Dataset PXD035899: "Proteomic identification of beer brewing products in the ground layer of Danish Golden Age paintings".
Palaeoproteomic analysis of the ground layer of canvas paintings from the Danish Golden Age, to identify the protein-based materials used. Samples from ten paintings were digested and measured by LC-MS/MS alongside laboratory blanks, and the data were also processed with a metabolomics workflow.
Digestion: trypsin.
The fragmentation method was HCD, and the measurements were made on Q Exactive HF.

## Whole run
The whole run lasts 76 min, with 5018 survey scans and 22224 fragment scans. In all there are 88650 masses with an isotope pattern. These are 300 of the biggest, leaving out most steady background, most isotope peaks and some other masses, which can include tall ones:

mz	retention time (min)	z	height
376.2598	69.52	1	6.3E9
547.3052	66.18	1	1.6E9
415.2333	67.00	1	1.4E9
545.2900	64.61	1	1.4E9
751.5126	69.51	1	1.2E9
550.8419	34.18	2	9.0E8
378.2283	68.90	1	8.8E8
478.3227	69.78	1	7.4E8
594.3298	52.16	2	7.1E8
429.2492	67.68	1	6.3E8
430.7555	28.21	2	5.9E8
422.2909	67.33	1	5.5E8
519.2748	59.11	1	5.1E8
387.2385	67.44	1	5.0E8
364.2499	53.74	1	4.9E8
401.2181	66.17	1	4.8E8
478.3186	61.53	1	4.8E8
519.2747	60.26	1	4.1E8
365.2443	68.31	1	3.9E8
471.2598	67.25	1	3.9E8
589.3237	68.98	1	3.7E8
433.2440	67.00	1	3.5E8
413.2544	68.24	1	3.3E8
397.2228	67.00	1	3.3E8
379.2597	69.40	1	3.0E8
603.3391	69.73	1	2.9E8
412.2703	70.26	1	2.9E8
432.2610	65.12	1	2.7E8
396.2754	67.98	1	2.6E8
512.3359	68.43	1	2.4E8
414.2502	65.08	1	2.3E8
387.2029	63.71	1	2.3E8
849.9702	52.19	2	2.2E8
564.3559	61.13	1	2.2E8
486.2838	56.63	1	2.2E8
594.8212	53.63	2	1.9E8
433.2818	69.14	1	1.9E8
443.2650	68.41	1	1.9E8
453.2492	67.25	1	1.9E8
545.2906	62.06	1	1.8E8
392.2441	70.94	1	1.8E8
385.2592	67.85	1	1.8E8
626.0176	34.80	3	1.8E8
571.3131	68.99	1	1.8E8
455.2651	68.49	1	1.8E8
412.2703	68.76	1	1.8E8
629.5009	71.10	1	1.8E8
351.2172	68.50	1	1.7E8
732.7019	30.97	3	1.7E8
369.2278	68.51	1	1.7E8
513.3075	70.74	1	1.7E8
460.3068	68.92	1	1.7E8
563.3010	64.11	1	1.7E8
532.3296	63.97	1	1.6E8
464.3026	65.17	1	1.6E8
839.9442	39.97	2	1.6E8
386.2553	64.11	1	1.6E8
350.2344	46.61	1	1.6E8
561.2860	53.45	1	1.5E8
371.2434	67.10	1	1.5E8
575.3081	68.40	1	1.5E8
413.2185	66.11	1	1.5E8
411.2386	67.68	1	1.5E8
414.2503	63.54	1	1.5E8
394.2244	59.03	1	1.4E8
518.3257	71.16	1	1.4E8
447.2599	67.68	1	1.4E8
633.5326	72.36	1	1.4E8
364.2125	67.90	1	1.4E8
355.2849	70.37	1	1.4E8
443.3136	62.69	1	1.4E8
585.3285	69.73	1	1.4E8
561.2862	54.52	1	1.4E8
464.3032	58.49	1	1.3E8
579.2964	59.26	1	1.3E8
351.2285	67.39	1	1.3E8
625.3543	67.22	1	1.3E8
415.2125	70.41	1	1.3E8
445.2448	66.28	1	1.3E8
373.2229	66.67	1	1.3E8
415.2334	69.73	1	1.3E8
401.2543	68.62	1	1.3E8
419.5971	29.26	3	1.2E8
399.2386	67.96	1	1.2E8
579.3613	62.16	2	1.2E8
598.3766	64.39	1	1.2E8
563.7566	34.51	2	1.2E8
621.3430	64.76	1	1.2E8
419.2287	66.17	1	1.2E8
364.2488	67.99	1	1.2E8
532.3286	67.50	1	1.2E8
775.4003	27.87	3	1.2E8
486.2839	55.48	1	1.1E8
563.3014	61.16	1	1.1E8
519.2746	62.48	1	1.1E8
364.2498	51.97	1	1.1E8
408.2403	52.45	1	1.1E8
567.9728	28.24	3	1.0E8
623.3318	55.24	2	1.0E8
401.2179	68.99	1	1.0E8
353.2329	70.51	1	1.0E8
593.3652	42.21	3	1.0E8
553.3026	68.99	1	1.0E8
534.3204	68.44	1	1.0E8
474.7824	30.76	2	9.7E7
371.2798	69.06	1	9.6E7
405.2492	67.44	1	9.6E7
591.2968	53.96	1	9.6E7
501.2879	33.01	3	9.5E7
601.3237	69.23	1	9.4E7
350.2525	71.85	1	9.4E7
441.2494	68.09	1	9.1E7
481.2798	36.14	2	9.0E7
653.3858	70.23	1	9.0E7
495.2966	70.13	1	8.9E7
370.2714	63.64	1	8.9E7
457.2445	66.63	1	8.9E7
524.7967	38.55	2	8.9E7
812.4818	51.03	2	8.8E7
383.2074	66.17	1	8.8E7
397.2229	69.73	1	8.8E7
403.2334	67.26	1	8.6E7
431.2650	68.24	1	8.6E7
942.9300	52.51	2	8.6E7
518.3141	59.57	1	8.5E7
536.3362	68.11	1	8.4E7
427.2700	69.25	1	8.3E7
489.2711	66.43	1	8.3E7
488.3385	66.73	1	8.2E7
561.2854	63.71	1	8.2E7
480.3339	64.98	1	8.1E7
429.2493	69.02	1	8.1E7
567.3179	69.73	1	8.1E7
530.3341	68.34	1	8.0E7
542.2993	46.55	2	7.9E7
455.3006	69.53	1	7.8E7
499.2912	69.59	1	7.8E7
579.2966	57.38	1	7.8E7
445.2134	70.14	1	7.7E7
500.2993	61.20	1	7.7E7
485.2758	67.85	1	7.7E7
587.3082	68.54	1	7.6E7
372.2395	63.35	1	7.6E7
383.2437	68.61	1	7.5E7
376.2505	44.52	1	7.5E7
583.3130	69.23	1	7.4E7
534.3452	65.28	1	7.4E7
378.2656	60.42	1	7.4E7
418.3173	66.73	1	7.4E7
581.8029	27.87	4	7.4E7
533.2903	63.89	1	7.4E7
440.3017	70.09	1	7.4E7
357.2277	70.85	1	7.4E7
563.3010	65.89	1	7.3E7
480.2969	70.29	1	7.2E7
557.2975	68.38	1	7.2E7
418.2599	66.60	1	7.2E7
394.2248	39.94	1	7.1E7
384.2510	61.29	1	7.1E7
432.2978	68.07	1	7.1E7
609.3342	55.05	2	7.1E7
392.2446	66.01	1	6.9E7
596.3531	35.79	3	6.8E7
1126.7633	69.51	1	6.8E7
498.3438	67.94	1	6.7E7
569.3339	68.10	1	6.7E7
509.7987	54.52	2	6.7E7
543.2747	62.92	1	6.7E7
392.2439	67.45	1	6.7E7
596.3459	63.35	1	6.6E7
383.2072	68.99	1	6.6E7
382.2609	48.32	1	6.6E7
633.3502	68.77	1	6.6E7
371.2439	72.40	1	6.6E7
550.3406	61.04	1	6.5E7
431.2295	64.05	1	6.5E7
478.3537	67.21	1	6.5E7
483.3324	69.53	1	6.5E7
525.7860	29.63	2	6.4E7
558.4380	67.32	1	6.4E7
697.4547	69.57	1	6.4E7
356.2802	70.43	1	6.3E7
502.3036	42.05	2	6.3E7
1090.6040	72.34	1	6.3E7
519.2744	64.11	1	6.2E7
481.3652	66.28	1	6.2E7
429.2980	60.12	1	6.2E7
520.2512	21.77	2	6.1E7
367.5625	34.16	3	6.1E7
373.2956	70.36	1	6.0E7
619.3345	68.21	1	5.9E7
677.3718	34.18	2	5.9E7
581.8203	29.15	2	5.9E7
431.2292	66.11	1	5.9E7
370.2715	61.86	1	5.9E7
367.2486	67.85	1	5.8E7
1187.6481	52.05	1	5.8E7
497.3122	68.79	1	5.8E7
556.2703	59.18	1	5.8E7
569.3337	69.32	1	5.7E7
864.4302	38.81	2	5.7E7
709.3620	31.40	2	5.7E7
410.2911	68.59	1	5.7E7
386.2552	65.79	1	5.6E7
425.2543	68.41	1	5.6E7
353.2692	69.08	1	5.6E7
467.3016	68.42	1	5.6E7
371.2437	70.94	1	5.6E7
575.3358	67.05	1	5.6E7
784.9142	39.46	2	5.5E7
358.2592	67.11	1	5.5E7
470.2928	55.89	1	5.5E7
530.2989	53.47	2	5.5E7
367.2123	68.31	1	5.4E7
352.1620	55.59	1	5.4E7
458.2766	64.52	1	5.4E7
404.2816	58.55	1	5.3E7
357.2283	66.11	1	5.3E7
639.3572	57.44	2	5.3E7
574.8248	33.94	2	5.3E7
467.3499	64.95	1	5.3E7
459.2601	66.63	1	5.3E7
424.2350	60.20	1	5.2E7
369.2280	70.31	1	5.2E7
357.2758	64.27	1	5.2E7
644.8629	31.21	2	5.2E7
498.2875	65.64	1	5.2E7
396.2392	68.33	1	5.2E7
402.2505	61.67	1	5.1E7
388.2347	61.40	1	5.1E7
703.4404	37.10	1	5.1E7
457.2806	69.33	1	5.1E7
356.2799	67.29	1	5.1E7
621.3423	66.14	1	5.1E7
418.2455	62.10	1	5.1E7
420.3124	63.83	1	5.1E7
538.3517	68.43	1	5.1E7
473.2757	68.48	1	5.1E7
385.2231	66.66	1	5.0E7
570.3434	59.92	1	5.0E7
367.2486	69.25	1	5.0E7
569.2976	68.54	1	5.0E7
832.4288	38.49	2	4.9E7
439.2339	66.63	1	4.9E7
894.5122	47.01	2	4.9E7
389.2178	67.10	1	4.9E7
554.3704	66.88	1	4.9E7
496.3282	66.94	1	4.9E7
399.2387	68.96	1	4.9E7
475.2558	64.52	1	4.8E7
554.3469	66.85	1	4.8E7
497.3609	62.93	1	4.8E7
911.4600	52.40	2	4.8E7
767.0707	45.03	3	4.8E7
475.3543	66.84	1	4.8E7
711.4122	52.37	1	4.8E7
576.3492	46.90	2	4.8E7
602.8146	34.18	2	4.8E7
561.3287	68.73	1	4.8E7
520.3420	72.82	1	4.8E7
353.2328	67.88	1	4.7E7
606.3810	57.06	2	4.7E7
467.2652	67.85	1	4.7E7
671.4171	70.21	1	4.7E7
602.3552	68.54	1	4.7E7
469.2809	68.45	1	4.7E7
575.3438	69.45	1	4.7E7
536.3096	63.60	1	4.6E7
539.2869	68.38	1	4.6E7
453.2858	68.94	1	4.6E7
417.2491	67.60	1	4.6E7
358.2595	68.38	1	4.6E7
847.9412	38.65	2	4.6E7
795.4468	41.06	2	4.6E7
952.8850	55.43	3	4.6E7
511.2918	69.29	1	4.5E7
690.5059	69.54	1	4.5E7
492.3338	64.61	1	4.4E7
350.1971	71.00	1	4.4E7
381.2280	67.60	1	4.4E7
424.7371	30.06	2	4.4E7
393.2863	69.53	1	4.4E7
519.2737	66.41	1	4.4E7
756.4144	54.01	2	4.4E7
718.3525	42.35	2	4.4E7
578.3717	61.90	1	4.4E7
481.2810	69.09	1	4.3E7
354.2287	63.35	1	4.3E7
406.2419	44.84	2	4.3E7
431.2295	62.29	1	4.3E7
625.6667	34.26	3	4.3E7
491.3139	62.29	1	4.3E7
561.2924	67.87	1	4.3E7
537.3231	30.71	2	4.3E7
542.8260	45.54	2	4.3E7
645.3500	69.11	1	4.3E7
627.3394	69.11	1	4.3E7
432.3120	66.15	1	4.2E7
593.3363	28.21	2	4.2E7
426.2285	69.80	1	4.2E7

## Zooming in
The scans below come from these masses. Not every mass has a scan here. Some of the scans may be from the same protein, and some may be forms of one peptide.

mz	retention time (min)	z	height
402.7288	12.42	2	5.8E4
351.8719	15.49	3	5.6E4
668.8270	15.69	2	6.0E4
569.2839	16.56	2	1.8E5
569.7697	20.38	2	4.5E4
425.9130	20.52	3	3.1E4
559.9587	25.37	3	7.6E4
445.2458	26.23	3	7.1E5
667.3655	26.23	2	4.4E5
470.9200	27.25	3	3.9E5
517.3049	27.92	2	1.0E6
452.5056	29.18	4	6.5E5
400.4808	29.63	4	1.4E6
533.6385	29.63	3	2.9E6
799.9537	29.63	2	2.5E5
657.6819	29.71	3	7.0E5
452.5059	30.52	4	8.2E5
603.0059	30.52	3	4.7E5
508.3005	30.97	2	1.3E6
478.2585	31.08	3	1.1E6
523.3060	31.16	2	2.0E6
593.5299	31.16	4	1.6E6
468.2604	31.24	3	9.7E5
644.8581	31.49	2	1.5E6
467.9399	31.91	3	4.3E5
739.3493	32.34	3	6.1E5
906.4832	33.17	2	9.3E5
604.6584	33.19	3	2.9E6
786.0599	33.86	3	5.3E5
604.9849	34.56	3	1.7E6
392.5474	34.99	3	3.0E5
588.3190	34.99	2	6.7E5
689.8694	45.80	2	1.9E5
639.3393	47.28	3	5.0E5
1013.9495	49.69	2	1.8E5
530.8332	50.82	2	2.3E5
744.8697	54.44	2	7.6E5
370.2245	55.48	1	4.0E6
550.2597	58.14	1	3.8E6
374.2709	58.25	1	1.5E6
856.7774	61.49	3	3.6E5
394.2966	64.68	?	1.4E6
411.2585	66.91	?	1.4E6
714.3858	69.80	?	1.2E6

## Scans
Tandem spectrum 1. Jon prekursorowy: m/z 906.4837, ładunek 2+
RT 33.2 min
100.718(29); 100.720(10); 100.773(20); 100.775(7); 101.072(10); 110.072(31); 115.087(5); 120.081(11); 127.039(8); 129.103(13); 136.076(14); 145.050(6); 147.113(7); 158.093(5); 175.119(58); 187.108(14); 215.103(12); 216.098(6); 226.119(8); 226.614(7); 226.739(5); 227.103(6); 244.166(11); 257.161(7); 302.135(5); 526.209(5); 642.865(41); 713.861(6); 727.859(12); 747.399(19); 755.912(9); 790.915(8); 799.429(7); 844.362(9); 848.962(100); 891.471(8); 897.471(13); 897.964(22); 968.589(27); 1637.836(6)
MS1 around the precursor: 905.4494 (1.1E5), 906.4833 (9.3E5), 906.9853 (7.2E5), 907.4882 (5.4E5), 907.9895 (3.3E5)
Explained peaks: 101.072 Q immonium; 158.093 y1-NH3; 175.119 y1; 187.108 a2; 215.103 b2; 216.098 int. SQ; 227.103 int. PE; 257.161 y2-NH3; 302.135 b3; 642.865 y11(2+); 747.399 y13-NH3(2+); 755.912 y13(2+); 790.915 y14-NH3(2+); 799.429 y14(2+); 844.362 b7; 848.962 y15(2+); 897.471 parent-H2O(2+); 897.964 parent-NH3(2+); 968.589 y9; 1637.836 b15
Best hit: DVSPEC(+57.02)RPVALSQVVR (probable)
Protein: D hordein (A0A8I6WKF6, Hordeum vulgare)

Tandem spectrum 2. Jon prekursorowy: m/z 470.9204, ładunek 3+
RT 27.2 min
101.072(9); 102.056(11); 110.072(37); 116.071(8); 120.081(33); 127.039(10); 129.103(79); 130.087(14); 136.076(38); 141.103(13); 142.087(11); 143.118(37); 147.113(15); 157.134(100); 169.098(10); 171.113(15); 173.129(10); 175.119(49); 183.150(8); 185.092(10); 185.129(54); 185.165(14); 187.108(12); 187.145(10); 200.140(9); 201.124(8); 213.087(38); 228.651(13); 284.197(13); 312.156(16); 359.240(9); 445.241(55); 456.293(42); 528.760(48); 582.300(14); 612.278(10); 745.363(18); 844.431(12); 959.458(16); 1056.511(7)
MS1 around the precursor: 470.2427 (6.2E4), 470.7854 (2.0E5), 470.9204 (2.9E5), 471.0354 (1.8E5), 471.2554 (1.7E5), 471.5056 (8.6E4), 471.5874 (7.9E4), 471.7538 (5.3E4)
Explained peaks: 110.072 H immonium; 129.103 y1-H2O; 130.087 y1-NH3; 136.076 Y immonium; 141.103 int. AP-CO; 143.118 int. VA-CO; 147.113 y1; 157.134 a2; 169.098 int. AP; 171.113 int. VA; 185.092 int. PD-CO; 185.129 b2; 213.087 int. PD; 284.197 b3; 312.156 int. PDV; 445.241 y5; 528.760 y10(2+); 582.300 y6; 612.278 int. PDVYH; 745.363 y7; 844.431 y8; 959.458 y9; 1056.511 y10
Best hit: ALVAPDVYHPGGSK (confident)
Protein: Caleosin (CFC21_071954, A0A3B6CA93, Triticum aestivum)

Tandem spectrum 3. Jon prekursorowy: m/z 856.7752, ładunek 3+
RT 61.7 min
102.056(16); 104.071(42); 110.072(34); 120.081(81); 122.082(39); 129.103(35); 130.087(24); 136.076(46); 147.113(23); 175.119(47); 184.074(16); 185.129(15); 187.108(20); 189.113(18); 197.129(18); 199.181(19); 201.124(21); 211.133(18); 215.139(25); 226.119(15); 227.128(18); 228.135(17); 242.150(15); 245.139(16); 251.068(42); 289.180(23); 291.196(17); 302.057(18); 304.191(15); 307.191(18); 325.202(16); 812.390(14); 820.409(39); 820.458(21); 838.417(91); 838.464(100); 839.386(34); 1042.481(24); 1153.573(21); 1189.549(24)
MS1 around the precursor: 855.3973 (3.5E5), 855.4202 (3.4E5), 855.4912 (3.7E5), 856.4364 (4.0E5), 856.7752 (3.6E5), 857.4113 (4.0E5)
Explained peaks: -
Best hit: unassigned

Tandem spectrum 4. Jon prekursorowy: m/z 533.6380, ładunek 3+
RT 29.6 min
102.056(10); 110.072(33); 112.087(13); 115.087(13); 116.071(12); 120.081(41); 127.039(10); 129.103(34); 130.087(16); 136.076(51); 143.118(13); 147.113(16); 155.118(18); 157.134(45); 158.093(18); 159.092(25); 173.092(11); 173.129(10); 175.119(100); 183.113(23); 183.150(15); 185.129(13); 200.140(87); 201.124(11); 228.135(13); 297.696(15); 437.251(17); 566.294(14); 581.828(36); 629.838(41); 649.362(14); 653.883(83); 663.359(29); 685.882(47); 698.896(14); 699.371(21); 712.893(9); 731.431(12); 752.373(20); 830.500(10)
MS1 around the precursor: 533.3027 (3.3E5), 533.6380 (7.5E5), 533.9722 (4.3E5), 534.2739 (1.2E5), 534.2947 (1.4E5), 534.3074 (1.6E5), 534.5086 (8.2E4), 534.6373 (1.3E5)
Explained peaks: 102.056 E immonium; 112.087 R-NH3 immonium; 136.076 Y immonium; 157.134 a2; 158.093 y1-NH3; 159.092 W immonium; 175.119 y1; 185.129 b2; 297.696 b5(2+); 437.251 y3; 566.294 y4; 581.828 b10(2+); 629.838 y10(2+); 663.359 b11(2+); 699.371 y11-NH3(2+); 712.893 b12(2+); 731.431 b7-NH3; 752.373 y5; 830.500 b8-NH3
Best hit: AIRPRPGVWEYVR (confident)
Protein: Sucrose synthase (CFC21_022473, A0A9R1J7X4, Triticum aestivum)

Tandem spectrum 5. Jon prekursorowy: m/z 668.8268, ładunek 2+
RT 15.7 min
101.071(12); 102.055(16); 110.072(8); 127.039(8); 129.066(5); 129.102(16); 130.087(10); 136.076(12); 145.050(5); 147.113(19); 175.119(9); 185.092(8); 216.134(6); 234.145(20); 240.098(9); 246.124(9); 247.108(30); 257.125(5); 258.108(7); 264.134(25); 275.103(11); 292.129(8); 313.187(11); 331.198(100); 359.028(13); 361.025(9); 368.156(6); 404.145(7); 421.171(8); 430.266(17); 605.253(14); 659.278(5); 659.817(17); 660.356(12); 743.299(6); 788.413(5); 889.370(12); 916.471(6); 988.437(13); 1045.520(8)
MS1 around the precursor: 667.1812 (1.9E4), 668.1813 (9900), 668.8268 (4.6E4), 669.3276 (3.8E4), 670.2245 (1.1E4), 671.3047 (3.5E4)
Explained peaks: 101.071 a1; 102.055 E immonium; 129.102 y1-H2O; 130.087 y1-NH3; 136.076 Y immonium; 147.113 y1; 185.092 int. PS; 216.134 y2-H2O; 234.145 y2; 240.098 int. EQ-H2O; 257.125 int. QQ; 258.108 int. EQ; 264.134 a2; 275.103 b2-NH3; 292.129 b2; 313.187 y3-H2O; 331.198 y3; 404.145 b3-NH3; 421.171 b3; 430.266 y4; 659.278 b5-H2O; 659.817 parent-H2O(2+); 660.356 y6; 788.413 y7; 889.370 b7-H2O; 916.471 y8; 988.437 b8-H2O; 1045.520 y9
Best hit: QYEQQTEVPSK (confident)
Protein: D hordein (A0A8I6WKF6, Hordeum vulgare)

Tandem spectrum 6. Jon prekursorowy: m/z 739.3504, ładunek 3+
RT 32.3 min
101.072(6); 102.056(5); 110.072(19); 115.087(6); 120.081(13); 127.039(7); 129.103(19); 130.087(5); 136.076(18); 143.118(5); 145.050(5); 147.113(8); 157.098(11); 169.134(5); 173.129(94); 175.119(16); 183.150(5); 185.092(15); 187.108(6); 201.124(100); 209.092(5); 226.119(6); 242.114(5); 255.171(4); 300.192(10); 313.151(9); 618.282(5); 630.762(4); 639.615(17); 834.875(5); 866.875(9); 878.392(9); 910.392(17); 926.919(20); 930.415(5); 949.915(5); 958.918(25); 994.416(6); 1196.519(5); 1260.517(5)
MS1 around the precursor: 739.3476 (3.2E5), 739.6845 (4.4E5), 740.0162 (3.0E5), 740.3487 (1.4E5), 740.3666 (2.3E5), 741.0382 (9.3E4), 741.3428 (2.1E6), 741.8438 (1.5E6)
Explained peaks: -
Best hit: no peptide assigned

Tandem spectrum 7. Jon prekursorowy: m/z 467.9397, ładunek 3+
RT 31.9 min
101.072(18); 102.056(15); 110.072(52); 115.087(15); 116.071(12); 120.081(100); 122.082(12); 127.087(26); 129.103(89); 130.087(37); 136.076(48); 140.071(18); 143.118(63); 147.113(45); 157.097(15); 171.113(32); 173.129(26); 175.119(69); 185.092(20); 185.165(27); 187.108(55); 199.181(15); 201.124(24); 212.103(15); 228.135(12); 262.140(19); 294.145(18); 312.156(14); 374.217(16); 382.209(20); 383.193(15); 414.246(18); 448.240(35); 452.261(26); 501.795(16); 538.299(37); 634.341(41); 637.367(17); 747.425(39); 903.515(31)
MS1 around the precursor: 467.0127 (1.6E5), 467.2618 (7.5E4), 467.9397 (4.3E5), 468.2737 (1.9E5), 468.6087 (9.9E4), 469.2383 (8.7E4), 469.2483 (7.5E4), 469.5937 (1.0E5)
Explained peaks: 101.072 a1; 129.103 y1-H2O; 130.087 y1-NH3; 147.113 y1; 212.103 b2-H2O; 228.135 int. AVG; 262.140 y2; 312.156 b3-NH3; 374.217 y6(2+); 382.209 b4-H2O; 383.193 b4-NH3; 448.240 y4; 452.261 y8(2+); 501.795 y9(2+); 538.299 b6-H2O; 634.341 y5; 637.367 y12(2+); 747.425 y6; 903.515 y8
Best hit: QTVAVGVIK(+58.01)SVDK (likely)
Protein: Elongation factor 1-alpha (TEF1, P02994, Saccharomyces cerevisiae), if the peptide is right

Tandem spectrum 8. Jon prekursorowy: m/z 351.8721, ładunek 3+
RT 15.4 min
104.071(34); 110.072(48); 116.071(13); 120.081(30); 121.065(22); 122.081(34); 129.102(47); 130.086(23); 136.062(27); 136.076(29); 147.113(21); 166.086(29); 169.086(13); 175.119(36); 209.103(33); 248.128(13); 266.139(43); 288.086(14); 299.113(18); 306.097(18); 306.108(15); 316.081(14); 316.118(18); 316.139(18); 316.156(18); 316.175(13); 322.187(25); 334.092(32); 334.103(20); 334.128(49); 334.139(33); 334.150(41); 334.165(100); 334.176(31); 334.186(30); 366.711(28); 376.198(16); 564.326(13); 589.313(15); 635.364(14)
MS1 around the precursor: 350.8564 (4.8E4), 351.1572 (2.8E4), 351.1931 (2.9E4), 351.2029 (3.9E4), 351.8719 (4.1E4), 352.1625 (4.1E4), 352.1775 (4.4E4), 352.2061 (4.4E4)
Explained peaks: 110.072 H immonium; 120.081 F immonium; 129.102 y1-H2O; 130.086 y1-NH3; 147.113 y1; 209.103 b2; 322.187 b3; 366.711 y6(2+); 376.198 b7(2+); 564.326 y4; 635.364 y5
Best hit: AHLPANFRK (confident)
Protein: Histone H1 (P27806, Triticum aestivum)

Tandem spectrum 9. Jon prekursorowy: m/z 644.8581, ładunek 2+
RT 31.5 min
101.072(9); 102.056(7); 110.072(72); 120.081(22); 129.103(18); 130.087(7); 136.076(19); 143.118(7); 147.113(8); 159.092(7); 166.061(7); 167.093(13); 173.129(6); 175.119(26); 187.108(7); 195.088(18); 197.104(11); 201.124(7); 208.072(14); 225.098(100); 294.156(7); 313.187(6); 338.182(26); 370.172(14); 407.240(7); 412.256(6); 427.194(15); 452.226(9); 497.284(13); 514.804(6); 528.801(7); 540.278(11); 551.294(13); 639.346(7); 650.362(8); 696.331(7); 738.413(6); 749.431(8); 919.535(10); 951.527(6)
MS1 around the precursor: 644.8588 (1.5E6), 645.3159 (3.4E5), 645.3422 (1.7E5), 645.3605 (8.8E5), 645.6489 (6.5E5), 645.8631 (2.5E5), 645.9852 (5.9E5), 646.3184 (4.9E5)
Explained peaks: 110.072 H immonium; 167.093 int. GH-CO; 195.088 int. GH; 197.104 a2; 225.098 b2; 294.156 int. GHV; 313.187 int. NVV; 338.182 b3; 370.172 y3; 407.240 int. VIGH; 412.256 int. NVVV; 427.194 y4; 452.226 b4; 528.801 b10(2+); 540.278 y5; 551.294 b5; 639.346 y6; 650.362 b6; 738.413 y7; 749.431 b7; 919.535 b9; 951.527 y9
Best hit: SHINVVVIGHVD (confident)
Protein: Elongation factor 1-alpha (TEF1, P02994, Saccharomyces cerevisiae)

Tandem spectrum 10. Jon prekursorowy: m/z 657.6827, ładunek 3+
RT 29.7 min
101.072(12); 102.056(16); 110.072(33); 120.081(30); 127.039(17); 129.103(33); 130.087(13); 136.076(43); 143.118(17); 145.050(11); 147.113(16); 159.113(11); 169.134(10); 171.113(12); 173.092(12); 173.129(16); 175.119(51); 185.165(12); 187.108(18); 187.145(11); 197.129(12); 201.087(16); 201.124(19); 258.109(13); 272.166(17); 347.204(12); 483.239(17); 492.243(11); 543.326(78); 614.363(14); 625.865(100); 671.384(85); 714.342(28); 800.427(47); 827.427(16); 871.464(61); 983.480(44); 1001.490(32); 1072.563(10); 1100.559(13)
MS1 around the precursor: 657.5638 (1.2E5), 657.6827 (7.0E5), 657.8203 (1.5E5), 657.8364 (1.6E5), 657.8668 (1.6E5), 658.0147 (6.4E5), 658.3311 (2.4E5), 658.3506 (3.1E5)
Explained peaks: 102.056 E immonium; 143.118 a2; 159.113 int. SV-CO; 169.134 int. PV-CO; 171.113 b2; 173.092 int. TA; 173.129 int. LS-CO; 175.119 y1; 187.108 int. SV; 197.129 int. PV; 201.087 int. AE; 201.124 int. LS; 258.109 int. AEG; 272.166 y5(2+); 347.204 y3; 492.243 b9-H2O(2+); 543.326 y5; 614.363 y6; 671.384 y7; 714.342 b6; 800.427 y8; 827.427 b7; 871.464 y9; 983.480 b9-H2O; 1001.490 b9; 1072.563 a10; 1100.559 b10
Best hit: AVREEELSSVAEGAPVTAR (confident)
Protein: Caleosin (CFC21_071954, A0A3B6CA93, Triticum aestivum)

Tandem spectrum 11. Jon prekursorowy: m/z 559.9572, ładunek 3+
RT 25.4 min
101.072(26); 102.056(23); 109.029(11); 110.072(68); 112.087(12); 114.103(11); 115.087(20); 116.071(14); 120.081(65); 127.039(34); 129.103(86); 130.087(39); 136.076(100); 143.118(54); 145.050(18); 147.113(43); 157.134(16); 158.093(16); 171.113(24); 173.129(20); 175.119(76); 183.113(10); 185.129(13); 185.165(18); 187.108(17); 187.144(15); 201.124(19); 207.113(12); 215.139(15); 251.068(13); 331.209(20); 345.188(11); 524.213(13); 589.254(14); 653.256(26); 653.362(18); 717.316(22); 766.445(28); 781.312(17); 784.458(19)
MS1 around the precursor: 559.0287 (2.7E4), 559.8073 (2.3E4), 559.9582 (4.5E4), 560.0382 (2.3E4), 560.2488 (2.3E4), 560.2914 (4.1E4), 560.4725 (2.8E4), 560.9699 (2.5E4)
Explained peaks: -
Best hit: unidentified

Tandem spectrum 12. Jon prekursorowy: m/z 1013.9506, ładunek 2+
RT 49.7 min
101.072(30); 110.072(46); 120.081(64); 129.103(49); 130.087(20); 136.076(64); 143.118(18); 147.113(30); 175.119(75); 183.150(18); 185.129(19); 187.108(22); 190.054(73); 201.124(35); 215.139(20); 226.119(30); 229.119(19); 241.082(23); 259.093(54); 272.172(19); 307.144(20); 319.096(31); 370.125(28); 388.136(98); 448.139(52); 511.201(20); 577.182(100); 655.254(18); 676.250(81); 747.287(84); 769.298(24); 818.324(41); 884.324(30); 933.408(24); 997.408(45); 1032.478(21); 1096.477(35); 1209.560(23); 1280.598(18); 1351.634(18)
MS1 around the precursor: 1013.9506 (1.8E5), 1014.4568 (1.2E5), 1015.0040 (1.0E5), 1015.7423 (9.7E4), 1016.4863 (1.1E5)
Explained peaks: 101.072 Q immonium; 129.103 y1-H2O; 130.087 y1-NH3; 147.113 y1; 307.144 y2; 511.201 y4; 655.254 y6; 769.298 y7; 884.324 y8; 933.408 y9-CH4SO; 997.408 y9; 1032.478 y10-CH4SO; 1096.477 y10; 1209.560 y11; 1280.598 y12
Best hit: M(+15.99)QDEVQALVIDNGSGM(+15.99)C(+57.02)K (confident)
Protein: Predicted protein (F2E0T8, Hordeum vulgare)

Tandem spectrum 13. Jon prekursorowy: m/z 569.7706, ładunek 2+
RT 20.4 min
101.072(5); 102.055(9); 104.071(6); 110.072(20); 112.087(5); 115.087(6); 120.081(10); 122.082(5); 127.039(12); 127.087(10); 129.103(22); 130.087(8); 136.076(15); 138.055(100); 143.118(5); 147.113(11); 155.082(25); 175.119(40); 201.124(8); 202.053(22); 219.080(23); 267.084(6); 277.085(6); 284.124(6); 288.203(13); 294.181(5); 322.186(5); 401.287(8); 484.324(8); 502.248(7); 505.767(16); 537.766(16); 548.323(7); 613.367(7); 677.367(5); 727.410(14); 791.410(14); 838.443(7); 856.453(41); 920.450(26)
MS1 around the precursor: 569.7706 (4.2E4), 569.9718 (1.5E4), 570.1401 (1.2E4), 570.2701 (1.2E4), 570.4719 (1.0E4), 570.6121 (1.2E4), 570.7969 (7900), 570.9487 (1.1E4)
Explained peaks: 102.055 E immonium; 112.087 R-NH3 immonium; 155.082 b2-CH4SO; 175.119 y1; 219.080 b2; 284.124 b3-CH4SO; 288.203 y2; 401.287 y3; 484.324 y4-CH4SO; 537.766 parent-CH4SO(2+); 548.323 y4; 613.367 y5-CH4SO; 677.367 y5; 727.410 y6-CH4SO; 791.410 y6; 856.453 y7-CH4SO; 920.450 y7
Best hit: AM(+15.99)ENEM(+15.99)LLR (confident)
Protein: Sucrose synthase (CFC21_022473, A0A9R1J7X4, Triticum aestivum)

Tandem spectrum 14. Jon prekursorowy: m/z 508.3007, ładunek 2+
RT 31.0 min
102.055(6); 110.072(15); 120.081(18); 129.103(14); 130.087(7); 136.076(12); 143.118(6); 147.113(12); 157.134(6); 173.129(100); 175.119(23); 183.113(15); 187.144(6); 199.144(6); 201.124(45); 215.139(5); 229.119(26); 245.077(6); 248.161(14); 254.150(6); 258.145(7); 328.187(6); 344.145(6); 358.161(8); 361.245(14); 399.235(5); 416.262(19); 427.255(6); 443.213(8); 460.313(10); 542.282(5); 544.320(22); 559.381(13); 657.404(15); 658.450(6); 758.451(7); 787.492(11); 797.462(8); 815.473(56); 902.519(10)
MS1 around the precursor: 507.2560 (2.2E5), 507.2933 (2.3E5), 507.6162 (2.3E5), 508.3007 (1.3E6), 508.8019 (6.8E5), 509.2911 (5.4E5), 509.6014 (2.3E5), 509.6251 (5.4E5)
Explained peaks: 173.129 a2; 175.119 y1; 183.113 b2-H2O; 187.144 int. TL-CO; 201.124 b2; 215.139 int. TL; 258.145 b3; 399.235 y4-NH3; 416.262 y4; 544.320 y5; 657.404 y6; 758.451 y7; 797.462 y8-H2O; 815.473 y8
Best hit: SLGTLQGALR (confident)
Protein: a variant or close relative of Sucrose synthase (CFC21_022473, A0A9R1J7X4, Triticum aestivum)

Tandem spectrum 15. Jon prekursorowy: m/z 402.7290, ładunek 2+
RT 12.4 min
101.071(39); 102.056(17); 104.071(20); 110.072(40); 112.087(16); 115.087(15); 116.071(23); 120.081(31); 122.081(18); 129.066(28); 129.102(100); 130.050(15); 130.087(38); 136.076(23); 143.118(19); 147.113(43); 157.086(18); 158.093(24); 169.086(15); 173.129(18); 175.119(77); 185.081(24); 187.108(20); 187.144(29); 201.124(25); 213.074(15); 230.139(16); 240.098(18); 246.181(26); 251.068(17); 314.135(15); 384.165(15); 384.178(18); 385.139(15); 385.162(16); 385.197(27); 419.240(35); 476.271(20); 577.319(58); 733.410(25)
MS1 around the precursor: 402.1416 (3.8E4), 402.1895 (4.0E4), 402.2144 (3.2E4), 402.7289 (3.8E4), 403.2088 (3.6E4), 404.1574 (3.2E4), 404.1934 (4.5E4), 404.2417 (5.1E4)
Explained peaks: 101.071 a2; 102.056 E immonium; 129.066 b2; 129.102 y1-H2O; 130.087 y1-NH3; 147.113 y1; 246.181 y2; 476.271 y4; 577.319 y5; 733.410 y7
Best hit: AGVTTEVK (confident)
Protein: Elongation factor 1-alpha (TEF1, P02994, Saccharomyces cerevisiae)

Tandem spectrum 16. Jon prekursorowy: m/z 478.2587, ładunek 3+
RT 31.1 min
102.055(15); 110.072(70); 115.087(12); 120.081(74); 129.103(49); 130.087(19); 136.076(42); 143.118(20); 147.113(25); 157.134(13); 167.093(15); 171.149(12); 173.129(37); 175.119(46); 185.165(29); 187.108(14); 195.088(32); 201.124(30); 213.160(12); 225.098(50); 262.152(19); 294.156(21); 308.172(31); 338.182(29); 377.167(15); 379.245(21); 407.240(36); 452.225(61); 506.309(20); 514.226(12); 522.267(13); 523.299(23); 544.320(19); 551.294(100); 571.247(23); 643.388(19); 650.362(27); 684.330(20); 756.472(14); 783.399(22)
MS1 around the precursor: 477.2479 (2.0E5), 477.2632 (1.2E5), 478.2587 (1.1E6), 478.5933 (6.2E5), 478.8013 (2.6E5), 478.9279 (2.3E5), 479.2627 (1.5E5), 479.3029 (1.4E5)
Against scan 9, the neutral mass is about 144.05 Da heavier. The peaks in common include scan 9's b2, b3, b4, b5 and b6. Moved by the same mass: that scan's y3 to 514.226 (y5 here), y4 to 571.247 (y6 here), y5 to 684.330 (y7 here), y6 to 783.399 (y8 here).
Explained peaks: 110.072 H immonium; 225.098 b2; 294.156 int. GHV; 308.172 int. IGH; 338.182 b3; 377.167 y4; 407.240 int. VIGH; 452.225 b4; 514.226 y5; 523.299 a5; 551.294 b5; 571.247 y6; 650.362 b6; 684.330 y7; 783.399 y8
Best hit: SHINVVVIGHVDSG (confident)
Protein: Elongation factor 1-alpha (TEF1, P02994, Saccharomyces cerevisiae)

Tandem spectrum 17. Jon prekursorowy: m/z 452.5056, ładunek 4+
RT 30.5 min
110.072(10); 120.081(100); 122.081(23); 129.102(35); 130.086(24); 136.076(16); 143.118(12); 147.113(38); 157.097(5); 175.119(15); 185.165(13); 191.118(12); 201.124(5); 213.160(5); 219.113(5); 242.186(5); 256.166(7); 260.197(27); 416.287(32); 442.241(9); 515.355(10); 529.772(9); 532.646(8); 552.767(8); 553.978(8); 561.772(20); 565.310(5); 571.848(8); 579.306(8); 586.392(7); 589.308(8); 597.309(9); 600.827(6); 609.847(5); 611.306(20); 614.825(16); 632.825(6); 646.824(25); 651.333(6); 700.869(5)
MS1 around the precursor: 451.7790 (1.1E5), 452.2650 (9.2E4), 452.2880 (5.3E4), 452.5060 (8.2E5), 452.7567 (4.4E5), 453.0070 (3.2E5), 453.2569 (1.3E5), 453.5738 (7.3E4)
Explained peaks: 120.081 F immonium; 129.102 y1-H2O; 130.086 y1-NH3; 147.113 y1; 157.097 int. VG; 185.165 int. VI-CO; 191.118 a2; 201.124 int. TV; 213.160 int. VI; 219.113 b2; 242.186 y2-H2O; 256.166 int. VGV; 260.197 y2; 416.287 y4; 442.241 int. AVRD; 515.355 y5; 552.767 b9-H2O(2+); 553.978 y15(3+); 561.772 b9(2+); 586.392 y6; 589.308 b5; 609.847 y11(2+); 611.306 b10(2+); 646.824 b11(2+)
Best hit: FAVRDM(+15.99)RQ(+0.98)TVAVGVIK (probable)
Protein: Elongation factor 1-alpha (TEF1, P02994, Saccharomyces cerevisiae) (or a close relative)

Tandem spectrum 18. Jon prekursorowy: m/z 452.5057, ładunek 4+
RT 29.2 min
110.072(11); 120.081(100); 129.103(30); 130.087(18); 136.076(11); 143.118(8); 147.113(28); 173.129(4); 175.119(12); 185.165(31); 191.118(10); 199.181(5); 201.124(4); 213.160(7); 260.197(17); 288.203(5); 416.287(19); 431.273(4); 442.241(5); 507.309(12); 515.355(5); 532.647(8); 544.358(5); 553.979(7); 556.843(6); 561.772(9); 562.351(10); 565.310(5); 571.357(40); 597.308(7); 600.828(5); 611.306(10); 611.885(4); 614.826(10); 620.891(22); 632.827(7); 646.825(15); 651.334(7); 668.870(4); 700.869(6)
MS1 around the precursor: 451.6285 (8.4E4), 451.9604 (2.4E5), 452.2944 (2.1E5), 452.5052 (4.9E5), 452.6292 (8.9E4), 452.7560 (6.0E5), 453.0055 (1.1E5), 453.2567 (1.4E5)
Same precursor as scan 17. Shared peaks include that scan's b9(2+), b10(2+), b11(2+), y1, y2, y4, y5 and y15(3+).
Explained peaks: 120.081 F immonium; 129.103 y1-H2O; 130.087 y1-NH3; 147.113 y1; 173.129 int. TV-CO; 185.165 int. VI-CO; 191.118 a2; 201.124 int. TV; 213.160 int. VI; 260.197 y2; 416.287 y4; 442.241 int. AVRD; 515.355 y5; 553.979 y15(3+); 561.772 b9(2+); 611.306 b10(2+); 646.825 b11(2+)
Best hit: FAVRDM(+15.99)RQ(+0.98)TVAVGVIK (likely)
Protein: Elongation factor 1-alpha (TEF1, P02994, Saccharomyces cerevisiae) (or a close relative), if the peptide is right

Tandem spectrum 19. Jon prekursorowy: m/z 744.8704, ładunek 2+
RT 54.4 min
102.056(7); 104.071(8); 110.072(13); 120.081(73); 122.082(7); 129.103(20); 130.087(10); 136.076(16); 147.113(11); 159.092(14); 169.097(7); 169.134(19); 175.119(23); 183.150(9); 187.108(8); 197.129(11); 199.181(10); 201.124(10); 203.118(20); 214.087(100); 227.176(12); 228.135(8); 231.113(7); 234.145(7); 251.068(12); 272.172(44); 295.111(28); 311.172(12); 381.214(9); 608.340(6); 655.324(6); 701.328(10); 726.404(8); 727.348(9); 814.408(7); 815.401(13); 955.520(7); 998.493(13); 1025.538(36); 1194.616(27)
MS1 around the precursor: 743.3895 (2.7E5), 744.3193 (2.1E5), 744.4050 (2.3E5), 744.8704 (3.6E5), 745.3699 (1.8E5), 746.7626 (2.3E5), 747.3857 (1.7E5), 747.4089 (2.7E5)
Explained peaks: 102.056 E immonium; 120.081 F immonium; 129.103 y1-H2O; 130.087 y1-NH3; 147.113 y1; 231.113 b2-CH4SO; 234.145 y2; 295.111 b2; 311.172 int. PVN; 381.214 y3; 608.340 y5; 701.328 int. PVNFEN; 998.493 y8; 1194.616 y10
Best hit: FM(+15.99)PVNFENIFSK (likely); YMPVNFENIFSK (unlikely)

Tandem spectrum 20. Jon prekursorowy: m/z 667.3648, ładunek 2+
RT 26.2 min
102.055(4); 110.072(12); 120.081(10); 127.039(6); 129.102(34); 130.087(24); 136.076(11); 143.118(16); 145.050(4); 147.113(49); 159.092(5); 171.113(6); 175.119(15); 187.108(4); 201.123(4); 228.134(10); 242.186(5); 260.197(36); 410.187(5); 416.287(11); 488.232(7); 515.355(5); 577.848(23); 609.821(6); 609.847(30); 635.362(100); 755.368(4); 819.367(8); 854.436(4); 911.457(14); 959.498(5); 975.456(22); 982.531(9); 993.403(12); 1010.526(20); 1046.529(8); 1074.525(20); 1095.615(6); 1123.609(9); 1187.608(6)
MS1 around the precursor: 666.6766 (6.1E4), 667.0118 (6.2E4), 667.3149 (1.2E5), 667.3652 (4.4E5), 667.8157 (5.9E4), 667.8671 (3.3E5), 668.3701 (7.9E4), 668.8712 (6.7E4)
Compared with scan 17, the neutral mass is about 473.28 Da lighter. Recurring here: that scan's y1, y2, y4, y5 and y11(2+). Moved by the same mass, divided by the ion's charge: that scan's b11(2+) to 410.187 (b7(2+) here).
Explained peaks: 129.102 y1-H2O; 130.087 y1-NH3; 147.113 y1; 228.134 int. AVG; 242.186 y2-H2O; 260.197 y2; 410.187 b7(2+); 416.287 y4; 488.232 b9(2+); 515.355 y5; 577.848 y11-CH4SO(2+); 609.847 y11(2+); 635.362 parent-CH4SO(2+); 755.368 b7-CH4SO; 819.367 b7; 854.436 b8-CH4SO; 911.457 b9-CH4SO; 975.456 b9; 1010.526 b10-CH4SO; 1046.529 a10; 1074.525 b10; 1123.609 b11-CH4SO; 1187.608 b11
Best hit: DM(+15.99)RQ(+0.98)TVAVGVIK (probable)
Protein: Elongation factor 1-alpha (TEF1, P02994, Saccharomyces cerevisiae) (or a close relative)

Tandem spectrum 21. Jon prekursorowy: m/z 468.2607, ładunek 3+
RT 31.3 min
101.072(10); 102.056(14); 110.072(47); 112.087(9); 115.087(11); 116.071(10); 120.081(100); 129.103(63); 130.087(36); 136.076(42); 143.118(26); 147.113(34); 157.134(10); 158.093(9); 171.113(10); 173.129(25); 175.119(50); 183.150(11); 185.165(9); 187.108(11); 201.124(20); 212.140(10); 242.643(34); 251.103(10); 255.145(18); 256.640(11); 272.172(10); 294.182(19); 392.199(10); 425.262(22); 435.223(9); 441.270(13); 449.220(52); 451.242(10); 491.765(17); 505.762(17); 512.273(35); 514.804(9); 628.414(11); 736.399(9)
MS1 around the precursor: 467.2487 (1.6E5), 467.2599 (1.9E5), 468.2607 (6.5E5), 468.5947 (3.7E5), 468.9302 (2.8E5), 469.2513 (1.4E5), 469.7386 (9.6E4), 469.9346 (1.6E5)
Explained peaks: 110.072 H immonium; 112.087 R-NH3 immonium; 120.081 F immonium; 129.103 y1-H2O; 130.087 y1-NH3; 147.113 y1; 256.640 b4(2+); 294.182 y2; 392.199 b7(2+); 449.220 b8(2+); 505.762 b9(2+); 512.273 b4
Best hit: ARFHVGDNLVFK (confident)
Protein: Phytocyanin domain-containing protein (LOC123096669, A0A3B5Z2H6, Triticum aestivum)

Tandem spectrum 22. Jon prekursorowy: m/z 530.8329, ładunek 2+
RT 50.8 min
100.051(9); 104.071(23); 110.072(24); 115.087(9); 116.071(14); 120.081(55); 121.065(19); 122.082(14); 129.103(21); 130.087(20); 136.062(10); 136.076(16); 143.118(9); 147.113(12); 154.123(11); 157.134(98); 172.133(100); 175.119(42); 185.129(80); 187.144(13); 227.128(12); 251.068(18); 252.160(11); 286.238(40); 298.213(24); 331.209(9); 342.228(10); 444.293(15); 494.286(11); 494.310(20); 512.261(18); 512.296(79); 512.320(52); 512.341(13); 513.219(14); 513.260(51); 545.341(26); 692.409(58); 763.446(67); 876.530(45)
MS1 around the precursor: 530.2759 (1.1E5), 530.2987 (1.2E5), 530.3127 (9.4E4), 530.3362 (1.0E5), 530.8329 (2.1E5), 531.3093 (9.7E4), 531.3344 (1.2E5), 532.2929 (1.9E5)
Explained peaks: 120.081 F immonium; 157.134 a2; 175.119 y1; 185.129 b2; 298.213 b3; 331.209 y3; 444.293 y4; 545.341 y5; 692.409 y6; 763.446 y7; 876.530 y8
Best hit: ALLAFTLGVR (confident)
Protein: Elongation factor 1-alpha (TEF1, P02994, Saccharomyces cerevisiae)

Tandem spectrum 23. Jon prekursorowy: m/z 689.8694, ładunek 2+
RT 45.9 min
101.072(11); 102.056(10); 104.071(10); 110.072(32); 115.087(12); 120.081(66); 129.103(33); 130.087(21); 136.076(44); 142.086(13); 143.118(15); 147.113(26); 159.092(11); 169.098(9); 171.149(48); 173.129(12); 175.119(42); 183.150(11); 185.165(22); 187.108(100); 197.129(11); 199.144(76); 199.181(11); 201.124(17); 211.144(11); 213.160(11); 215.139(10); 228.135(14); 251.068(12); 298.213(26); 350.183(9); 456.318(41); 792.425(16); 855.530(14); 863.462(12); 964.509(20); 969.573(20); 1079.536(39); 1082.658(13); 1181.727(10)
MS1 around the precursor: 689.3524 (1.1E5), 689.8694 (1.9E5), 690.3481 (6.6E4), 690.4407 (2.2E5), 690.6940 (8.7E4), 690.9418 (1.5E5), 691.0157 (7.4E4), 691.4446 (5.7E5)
Explained peaks: 102.056 E immonium; 120.081 F immonium; 175.119 y1; 792.425 y6; 863.462 y7; 964.509 y8; 1079.536 y9
Best hit: LK(+58.01)DTAFEDLLR (likely)
Protein: Sucrose synthase (CFC21_022473, A0A9R1J7X4, Triticum aestivum), if the peptide is right

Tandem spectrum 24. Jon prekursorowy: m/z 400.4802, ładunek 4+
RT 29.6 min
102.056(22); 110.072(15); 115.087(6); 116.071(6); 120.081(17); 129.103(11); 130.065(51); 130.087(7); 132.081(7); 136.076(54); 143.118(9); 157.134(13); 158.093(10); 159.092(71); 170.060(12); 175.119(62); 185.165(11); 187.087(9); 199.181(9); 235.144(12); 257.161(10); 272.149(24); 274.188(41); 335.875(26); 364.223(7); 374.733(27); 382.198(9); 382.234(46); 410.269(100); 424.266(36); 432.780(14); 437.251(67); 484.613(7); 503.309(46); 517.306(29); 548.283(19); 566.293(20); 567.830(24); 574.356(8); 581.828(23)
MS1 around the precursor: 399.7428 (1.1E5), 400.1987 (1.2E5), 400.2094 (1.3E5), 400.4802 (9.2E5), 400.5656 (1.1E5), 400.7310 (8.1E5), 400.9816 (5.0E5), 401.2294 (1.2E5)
Same neutral mass as scan 4, at another charge and at about the same time. Recurring here: scan 4's b10(2+), y1, y3 and y4.
Explained peaks: 102.056 E immonium; 136.076 Y immonium; 157.134 a2; 158.093 y1-NH3; 159.092 W immonium; 175.119 y1; 257.161 y2-NH3; 274.188 y2; 374.733 b7(2+); 424.266 b8(2+); 437.251 y3; 517.306 b9(2+); 548.283 y4-H2O; 566.293 y4; 581.828 b10(2+)
Best hit: AIRPRPGVWEYVR (confident)
Protein: Sucrose synthase (CFC21_022473, A0A9R1J7X4, Triticum aestivum)

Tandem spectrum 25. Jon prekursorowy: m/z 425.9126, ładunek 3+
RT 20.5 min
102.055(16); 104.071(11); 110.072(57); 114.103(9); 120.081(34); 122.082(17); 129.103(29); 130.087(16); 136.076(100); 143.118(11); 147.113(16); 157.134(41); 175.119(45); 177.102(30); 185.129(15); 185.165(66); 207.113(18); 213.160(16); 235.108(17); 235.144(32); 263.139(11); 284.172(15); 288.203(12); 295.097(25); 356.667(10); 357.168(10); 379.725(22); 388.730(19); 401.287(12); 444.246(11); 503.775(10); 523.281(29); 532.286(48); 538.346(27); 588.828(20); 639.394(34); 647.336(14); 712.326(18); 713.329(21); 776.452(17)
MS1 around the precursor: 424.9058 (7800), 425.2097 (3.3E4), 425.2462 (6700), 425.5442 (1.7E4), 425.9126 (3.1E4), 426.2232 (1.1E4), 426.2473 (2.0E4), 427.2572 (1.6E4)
Explained peaks: 102.055 E immonium; 110.072 H immonium; 175.119 y1; 185.165 a2; 213.160 b2; 288.203 y2; 379.725 y6-H2O(2+); 388.730 y6(2+); 401.287 y3; 444.246 y7-H2O(2+); 503.775 y8(2+); 523.281 y9-H2O(2+); 532.286 y9(2+); 538.346 y4; 588.828 y10(2+); 639.394 y5; 776.452 y6
Best hit: VLGTEHTHILR (confident)
Protein: Sucrose synthase (CFC21_022473, A0A9R1J7X4, Triticum aestivum)

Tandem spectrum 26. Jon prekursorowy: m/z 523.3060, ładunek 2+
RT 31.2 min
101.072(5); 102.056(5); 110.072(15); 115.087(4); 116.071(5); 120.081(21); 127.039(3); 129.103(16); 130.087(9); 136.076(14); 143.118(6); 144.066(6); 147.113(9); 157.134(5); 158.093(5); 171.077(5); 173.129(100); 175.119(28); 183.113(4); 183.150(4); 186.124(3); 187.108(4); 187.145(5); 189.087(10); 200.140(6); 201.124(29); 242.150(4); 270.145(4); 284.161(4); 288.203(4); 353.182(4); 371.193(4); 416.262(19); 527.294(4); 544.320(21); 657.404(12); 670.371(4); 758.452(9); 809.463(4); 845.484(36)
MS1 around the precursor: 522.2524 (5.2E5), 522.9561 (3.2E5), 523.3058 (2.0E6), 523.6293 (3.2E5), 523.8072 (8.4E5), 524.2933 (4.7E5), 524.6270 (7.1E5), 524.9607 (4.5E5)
Explained peaks: 101.072 Q immonium; 158.093 y1-NH3; 171.077 int. ST-H2O; 173.129 a2; 175.119 y1; 183.113 b2-H2O; 189.087 int. ST; 201.124 b2; 242.150 int. LQ; 270.145 b3-H2O; 288.203 y2; 371.193 b4-H2O; 416.262 y4; 527.294 y5-NH3; 544.320 y5; 657.404 y6; 758.452 y7; 845.484 y8
Best hit: SLSTLQGALR (confident)
Protein: Sucrose synthase (CFC21_022473, A0A9R1J7X4, Triticum aestivum)

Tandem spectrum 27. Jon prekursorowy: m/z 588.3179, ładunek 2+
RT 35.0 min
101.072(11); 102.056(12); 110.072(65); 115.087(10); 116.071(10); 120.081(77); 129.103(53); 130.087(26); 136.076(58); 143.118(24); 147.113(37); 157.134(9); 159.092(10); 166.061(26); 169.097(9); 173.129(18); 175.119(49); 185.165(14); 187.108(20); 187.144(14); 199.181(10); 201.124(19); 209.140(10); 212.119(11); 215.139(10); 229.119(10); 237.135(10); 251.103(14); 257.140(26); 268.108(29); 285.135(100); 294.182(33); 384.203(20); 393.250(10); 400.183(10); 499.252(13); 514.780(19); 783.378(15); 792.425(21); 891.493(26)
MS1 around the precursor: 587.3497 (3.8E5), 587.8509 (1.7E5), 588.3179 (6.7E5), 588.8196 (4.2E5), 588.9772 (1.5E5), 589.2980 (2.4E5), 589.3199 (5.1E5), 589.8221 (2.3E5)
Compared with scan 21, the neutral mass is about 227.14 Da lighter. Recurring here: scan 21's y1 and y2. Shifted by that mass: that scan's b4 to 285.135 (b2 here).
Explained peaks: 110.072 H immonium; 120.081 F immonium; 129.103 y1-H2O; 130.087 y1-NH3; 147.113 y1; 209.140 int. HV-CO; 237.135 int. HV; 257.140 a2; 285.135 b2; 294.182 y2; 384.203 b3; 393.250 y3; 400.183 int. GDNL; 514.780 y9(2+); 783.378 b7; 792.425 y7; 891.493 y8
Best hit: FHVGDNLVFK (confident)
Protein: Phytocyanin domain-containing protein (LOC123096669, A0A3B5Z2H6, Triticum aestivum)

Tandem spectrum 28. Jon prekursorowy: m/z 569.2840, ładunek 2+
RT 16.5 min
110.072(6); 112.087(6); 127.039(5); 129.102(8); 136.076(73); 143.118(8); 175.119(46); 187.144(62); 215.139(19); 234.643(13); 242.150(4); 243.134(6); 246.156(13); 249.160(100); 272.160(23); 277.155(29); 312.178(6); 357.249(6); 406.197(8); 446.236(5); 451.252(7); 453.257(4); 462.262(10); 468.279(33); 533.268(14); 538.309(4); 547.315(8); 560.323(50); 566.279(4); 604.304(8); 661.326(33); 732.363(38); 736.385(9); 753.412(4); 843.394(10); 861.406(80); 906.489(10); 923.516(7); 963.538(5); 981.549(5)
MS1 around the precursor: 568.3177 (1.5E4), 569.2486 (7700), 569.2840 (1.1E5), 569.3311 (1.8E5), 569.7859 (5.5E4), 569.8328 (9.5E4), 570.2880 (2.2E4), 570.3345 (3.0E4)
Explained peaks: 112.087 R-NH3 immonium; 136.076 Y immonium; 175.119 y1; 215.139 int. IE-CO; 243.134 int. IE; 246.156 y2; 249.160 a2; 277.155 b2; 406.197 b3; 446.236 y4; 533.268 y5; 604.304 y6; 661.326 y7; 732.363 y8; 843.394 y9-H2O; 861.406 y9
Best hit: YIEAGASAEAR (confident)
Protein: H(+)-exporting diphosphatase (LOC123039083, A0A3B5XXG2, Triticum aestivum)

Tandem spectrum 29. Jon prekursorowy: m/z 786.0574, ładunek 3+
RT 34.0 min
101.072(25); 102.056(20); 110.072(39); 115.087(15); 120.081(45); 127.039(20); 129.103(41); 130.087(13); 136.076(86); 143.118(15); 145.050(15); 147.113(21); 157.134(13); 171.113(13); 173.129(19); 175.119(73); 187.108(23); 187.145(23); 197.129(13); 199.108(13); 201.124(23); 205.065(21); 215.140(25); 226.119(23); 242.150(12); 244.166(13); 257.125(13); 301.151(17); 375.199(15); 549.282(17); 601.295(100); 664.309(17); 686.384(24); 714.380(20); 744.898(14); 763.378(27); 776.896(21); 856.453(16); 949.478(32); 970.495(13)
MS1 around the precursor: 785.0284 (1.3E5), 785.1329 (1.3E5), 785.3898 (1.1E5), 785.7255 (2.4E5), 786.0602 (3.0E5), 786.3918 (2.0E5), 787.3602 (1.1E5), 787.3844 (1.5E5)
Explained peaks: 101.072 Q immonium; 102.056 E immonium; 110.072 H immonium; 136.076 Y immonium; 175.119 y1; 205.065 b2; 257.125 int. NAA; 301.151 y5(2+); 375.199 y3; 601.295 y5; 714.380 y6; 856.453 y8; 970.495 y9
Best hit: GM(+15.99)LQPHQITAEYNAAIPEAER at M+1 (probable)
Protein: Sucrose synthase (CFC21_022473, A0A9R1J7X4, Triticum aestivum)

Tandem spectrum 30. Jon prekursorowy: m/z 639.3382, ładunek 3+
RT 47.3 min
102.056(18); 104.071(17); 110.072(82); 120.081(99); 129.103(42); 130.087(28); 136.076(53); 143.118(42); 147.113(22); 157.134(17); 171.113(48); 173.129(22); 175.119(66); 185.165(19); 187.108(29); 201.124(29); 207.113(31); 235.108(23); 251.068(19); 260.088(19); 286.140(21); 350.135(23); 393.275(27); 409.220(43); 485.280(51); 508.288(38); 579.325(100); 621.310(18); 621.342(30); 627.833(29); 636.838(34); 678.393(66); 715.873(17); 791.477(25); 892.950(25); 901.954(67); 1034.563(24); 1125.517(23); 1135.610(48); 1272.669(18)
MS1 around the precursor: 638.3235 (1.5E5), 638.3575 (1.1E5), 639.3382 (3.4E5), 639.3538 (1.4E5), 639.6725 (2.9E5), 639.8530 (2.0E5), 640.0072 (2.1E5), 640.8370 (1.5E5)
Explained peaks: 102.056 E immonium; 110.072 H immonium; 120.081 F immonium; 143.118 a2; 171.113 b2; 173.129 int. SL-CO; 175.119 y1; 201.124 int. SL; 207.113 int. FS-CO; 235.108 int. FS; 260.088 int. GDS; 286.140 b3; 409.220 y3; 508.288 y4; 579.325 y5; 627.833 y11-H2O(2+); 636.838 y11(2+); 678.393 y6; 715.873 y13(2+); 791.477 y7; 892.950 y17-H2O(2+); 901.954 y17(2+); 1034.563 y9; 1125.517 b11; 1135.610 y10; 1272.669 y11
Best hit: IGDSLSAHTNELVAVFSR (confident)
Protein: Sucrose synthase (CFC21_022473, A0A9R1J7X4, Triticum aestivum)

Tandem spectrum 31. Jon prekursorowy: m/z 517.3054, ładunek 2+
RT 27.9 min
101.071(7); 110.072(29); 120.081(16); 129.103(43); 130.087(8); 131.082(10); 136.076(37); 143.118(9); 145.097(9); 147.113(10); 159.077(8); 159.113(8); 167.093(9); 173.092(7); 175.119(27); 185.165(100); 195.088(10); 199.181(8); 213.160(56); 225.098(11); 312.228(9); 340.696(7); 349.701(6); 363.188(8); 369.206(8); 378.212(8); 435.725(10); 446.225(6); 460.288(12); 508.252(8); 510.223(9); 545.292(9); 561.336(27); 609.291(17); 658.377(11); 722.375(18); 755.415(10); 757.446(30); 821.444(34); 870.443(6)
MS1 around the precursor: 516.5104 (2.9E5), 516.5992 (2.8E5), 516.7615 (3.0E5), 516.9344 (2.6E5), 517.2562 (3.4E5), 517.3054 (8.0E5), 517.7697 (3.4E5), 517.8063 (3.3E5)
Explained peaks: 129.103 y1-H2O; 130.087 y1-NH3; 147.113 y1; 185.165 a2; 213.160 b2; 312.228 b3; 363.188 y3; 446.225 y4-CH4SO; 510.223 y4; 545.292 y5-CH4SO; 609.291 y5; 658.377 y6-CH4SO; 722.375 y6; 757.446 y7-CH4SO; 821.444 y7
Best hit: VIVLVM(+15.99)SEK (confident)
Protein: Phytocyanin domain-containing protein (LOC123096669, A0A3B5Z2H6, Triticum aestivum)

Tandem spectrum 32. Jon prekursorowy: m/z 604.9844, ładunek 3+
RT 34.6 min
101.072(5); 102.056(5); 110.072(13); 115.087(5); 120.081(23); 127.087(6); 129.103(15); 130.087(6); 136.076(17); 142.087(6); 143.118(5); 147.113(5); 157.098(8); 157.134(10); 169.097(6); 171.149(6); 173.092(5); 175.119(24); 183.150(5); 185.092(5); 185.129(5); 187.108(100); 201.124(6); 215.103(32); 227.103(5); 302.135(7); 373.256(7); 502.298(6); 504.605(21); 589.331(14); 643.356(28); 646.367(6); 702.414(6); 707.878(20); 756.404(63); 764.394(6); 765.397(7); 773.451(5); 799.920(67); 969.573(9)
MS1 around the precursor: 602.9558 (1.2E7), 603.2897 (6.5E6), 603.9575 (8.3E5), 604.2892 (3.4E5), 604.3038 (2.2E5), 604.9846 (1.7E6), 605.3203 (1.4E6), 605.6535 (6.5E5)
Relative to scan 1, this peptide measures about 0.98 Da heavier. Recurring here: scan 1's b2, b3 and y1. Shifted by that mass, divided by the ion's charge: scan 1's y9 to 969.573, y11(2+) to 643.356, y13(2+) to 756.404, y14(2+) to 799.920.
Explained peaks: 102.056 E immonium; 157.098 int. SP-CO; 157.134 int. AL-CO; 175.119 y1; 185.092 int. SP; 185.129 int. AL; 187.108 a2; 201.124 int. LS; 215.103 b2; 227.103 int. PE; 302.135 b3; 373.256 y3; 502.298 y4; 504.605 y13(3+); 589.331 y5; 643.356 y11(2+); 702.414 y6; 707.878 y12(2+); 756.404 y13(2+); 773.451 y7; 799.920 y14(2+); 969.573 y9
Best hit: DVSPEC(+57.02)RPVALSQ(+0.98)VVR (confident)
Protein: D hordein (A0A8I6WKF6, Hordeum vulgare)

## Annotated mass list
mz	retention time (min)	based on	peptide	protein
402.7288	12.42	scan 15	AGVTTEVK	TEF1
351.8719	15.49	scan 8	AHLPANFRK	Histone H1 (P27806)
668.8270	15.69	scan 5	QYEQQTEVPSK	D hordein (A0A8I6WKF6)
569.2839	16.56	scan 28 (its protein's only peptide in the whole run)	YIEAGASAEAR	H(+)-exporting diphosphatase (A0A3B5XXG2) (rests on one peptide)
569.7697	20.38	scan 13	AM(+15.99)ENEM(+15.99)LLR	Sucrose synthase (A0A9R1J7X4)
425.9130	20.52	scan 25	VLGTEHTHILR	Sucrose synthase (A0A9R1J7X4)
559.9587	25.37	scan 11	not assigned	-
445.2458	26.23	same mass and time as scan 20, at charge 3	DM(+15.99)RQ(+0.98)TVAVGVIK	TEF1 (or a close relative)
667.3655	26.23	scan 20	DM(+15.99)RQ(+0.98)TVAVGVIK	TEF1 (or a close relative)
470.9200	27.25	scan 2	ALVAPDVYHPGGSK	Caleosin (A0A3B6CA93)
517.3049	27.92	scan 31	VIVLVM(+15.99)SEK	Phytocyanin domain-containing protein (A0A3B5Z2H6)
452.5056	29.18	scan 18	FAVRDM(+15.99)RQ(+0.98)TVAVGVIK (uncertain)	TEF1 (or a close relative), if the peptide is right
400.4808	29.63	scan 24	AIRPRPGVWEYVR	Sucrose synthase (A0A9R1J7X4)
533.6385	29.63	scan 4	AIRPRPGVWEYVR	Sucrose synthase (A0A9R1J7X4)
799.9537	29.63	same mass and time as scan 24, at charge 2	AIRPRPGVWEYVR	Sucrose synthase (A0A9R1J7X4)
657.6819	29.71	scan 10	AVREEELSSVAEGAPVTAR	Caleosin (A0A3B6CA93)
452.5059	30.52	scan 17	FAVRDM(+15.99)RQ(+0.98)TVAVGVIK	TEF1 (or a close relative)
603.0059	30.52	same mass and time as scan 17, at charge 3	FAVRDM(+15.99)RQ(+0.98)TVAVGVIK	TEF1 (or a close relative)
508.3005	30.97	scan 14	SLGTLQGALR	a variant or close relative of Sucrose synthase (A0A9R1J7X4)
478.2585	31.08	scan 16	SHINVVVIGHVDSG	TEF1
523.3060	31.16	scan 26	SLSTLQGALR	Sucrose synthase (A0A9R1J7X4)
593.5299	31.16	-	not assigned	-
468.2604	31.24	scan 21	ARFHVGDNLVFK	Phytocyanin domain-containing protein (A0A3B5Z2H6)
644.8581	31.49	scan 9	SHINVVVIGHVD	TEF1
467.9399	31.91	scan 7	QTVAVGVIK(+58.01)SVDK (uncertain)	TEF1, if the peptide is right
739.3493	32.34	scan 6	not assigned	-
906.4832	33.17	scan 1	DVSPEC(+57.02)RPVALSQVVR	D hordein (A0A8I6WKF6)
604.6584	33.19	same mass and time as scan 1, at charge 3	DVSPEC(+57.02)RPVALSQVVR	D hordein (A0A8I6WKF6)
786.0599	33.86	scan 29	GM(+15.99)LQPHQITAEYNAAIPEAER at M+1	Sucrose synthase (A0A9R1J7X4)
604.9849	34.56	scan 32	DVSPEC(+57.02)RPVALSQ(+0.98)VVR	D hordein (A0A8I6WKF6)
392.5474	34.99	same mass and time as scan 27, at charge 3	FHVGDNLVFK	Phytocyanin domain-containing protein (A0A3B5Z2H6)
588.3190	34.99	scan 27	FHVGDNLVFK	Phytocyanin domain-containing protein (A0A3B5Z2H6)
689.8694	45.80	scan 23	LK(+58.01)DTAFEDLLR (uncertain)	Sucrose synthase (A0A9R1J7X4), if the peptide is right
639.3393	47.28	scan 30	IGDSLSAHTNELVAVFSR	Sucrose synthase (A0A9R1J7X4)
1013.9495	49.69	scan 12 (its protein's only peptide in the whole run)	M(+15.99)QDEVQALVIDNGSGM(+15.99)C(+57.02)K	Predicted protein (F2E0T8) (rests on one peptide)
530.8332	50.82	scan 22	ALLAFTLGVR	TEF1
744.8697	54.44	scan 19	FM(+15.99)PVNFENIFSK (uncertain)	-
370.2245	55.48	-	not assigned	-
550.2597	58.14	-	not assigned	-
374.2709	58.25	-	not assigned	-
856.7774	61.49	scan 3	not assigned	-
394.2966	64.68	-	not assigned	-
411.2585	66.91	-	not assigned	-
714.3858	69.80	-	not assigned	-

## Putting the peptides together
- Scans 1, 5 and 32: 2 peptides of D hordein (A0A8I6WKF6, Hordeum vulgare). These scans cover residues 81-107 of its 757 residues.
- Scans 2 and 10: 2 peptides of Caleosin (CFC21_071954, A0A3B6CA93, Triticum aestivum). These scans cover residues 7-25 and 44-57 of its 244 residues.
- Scans 4, 13, 14, 24, 25, 26, 29 and 30: 7 peptides of Sucrose synthase (CFC21_022473, A0A9R1J7X4, Triticum aestivum) or of its close relatives. Scan 23 may belong here too.
- Scans 9, 15, 16, 17, 20 and 22: 6 peptides of Elongation factor 1-alpha (TEF1, P02994, Saccharomyces cerevisiae). These scans cover residues 6-19, 137-146, 281-288 and 422-437 of its 458 residues. 2 of the peptides could also come from a close relative. Scans 7 and 18 may belong here too.
- Scans 21, 27 and 31: 3 peptides of Phytocyanin domain-containing protein (LOC123096669, A0A3B5Z2H6, Triticum aestivum). These scans cover residues 53-64 and 125-133 of its 196 residues.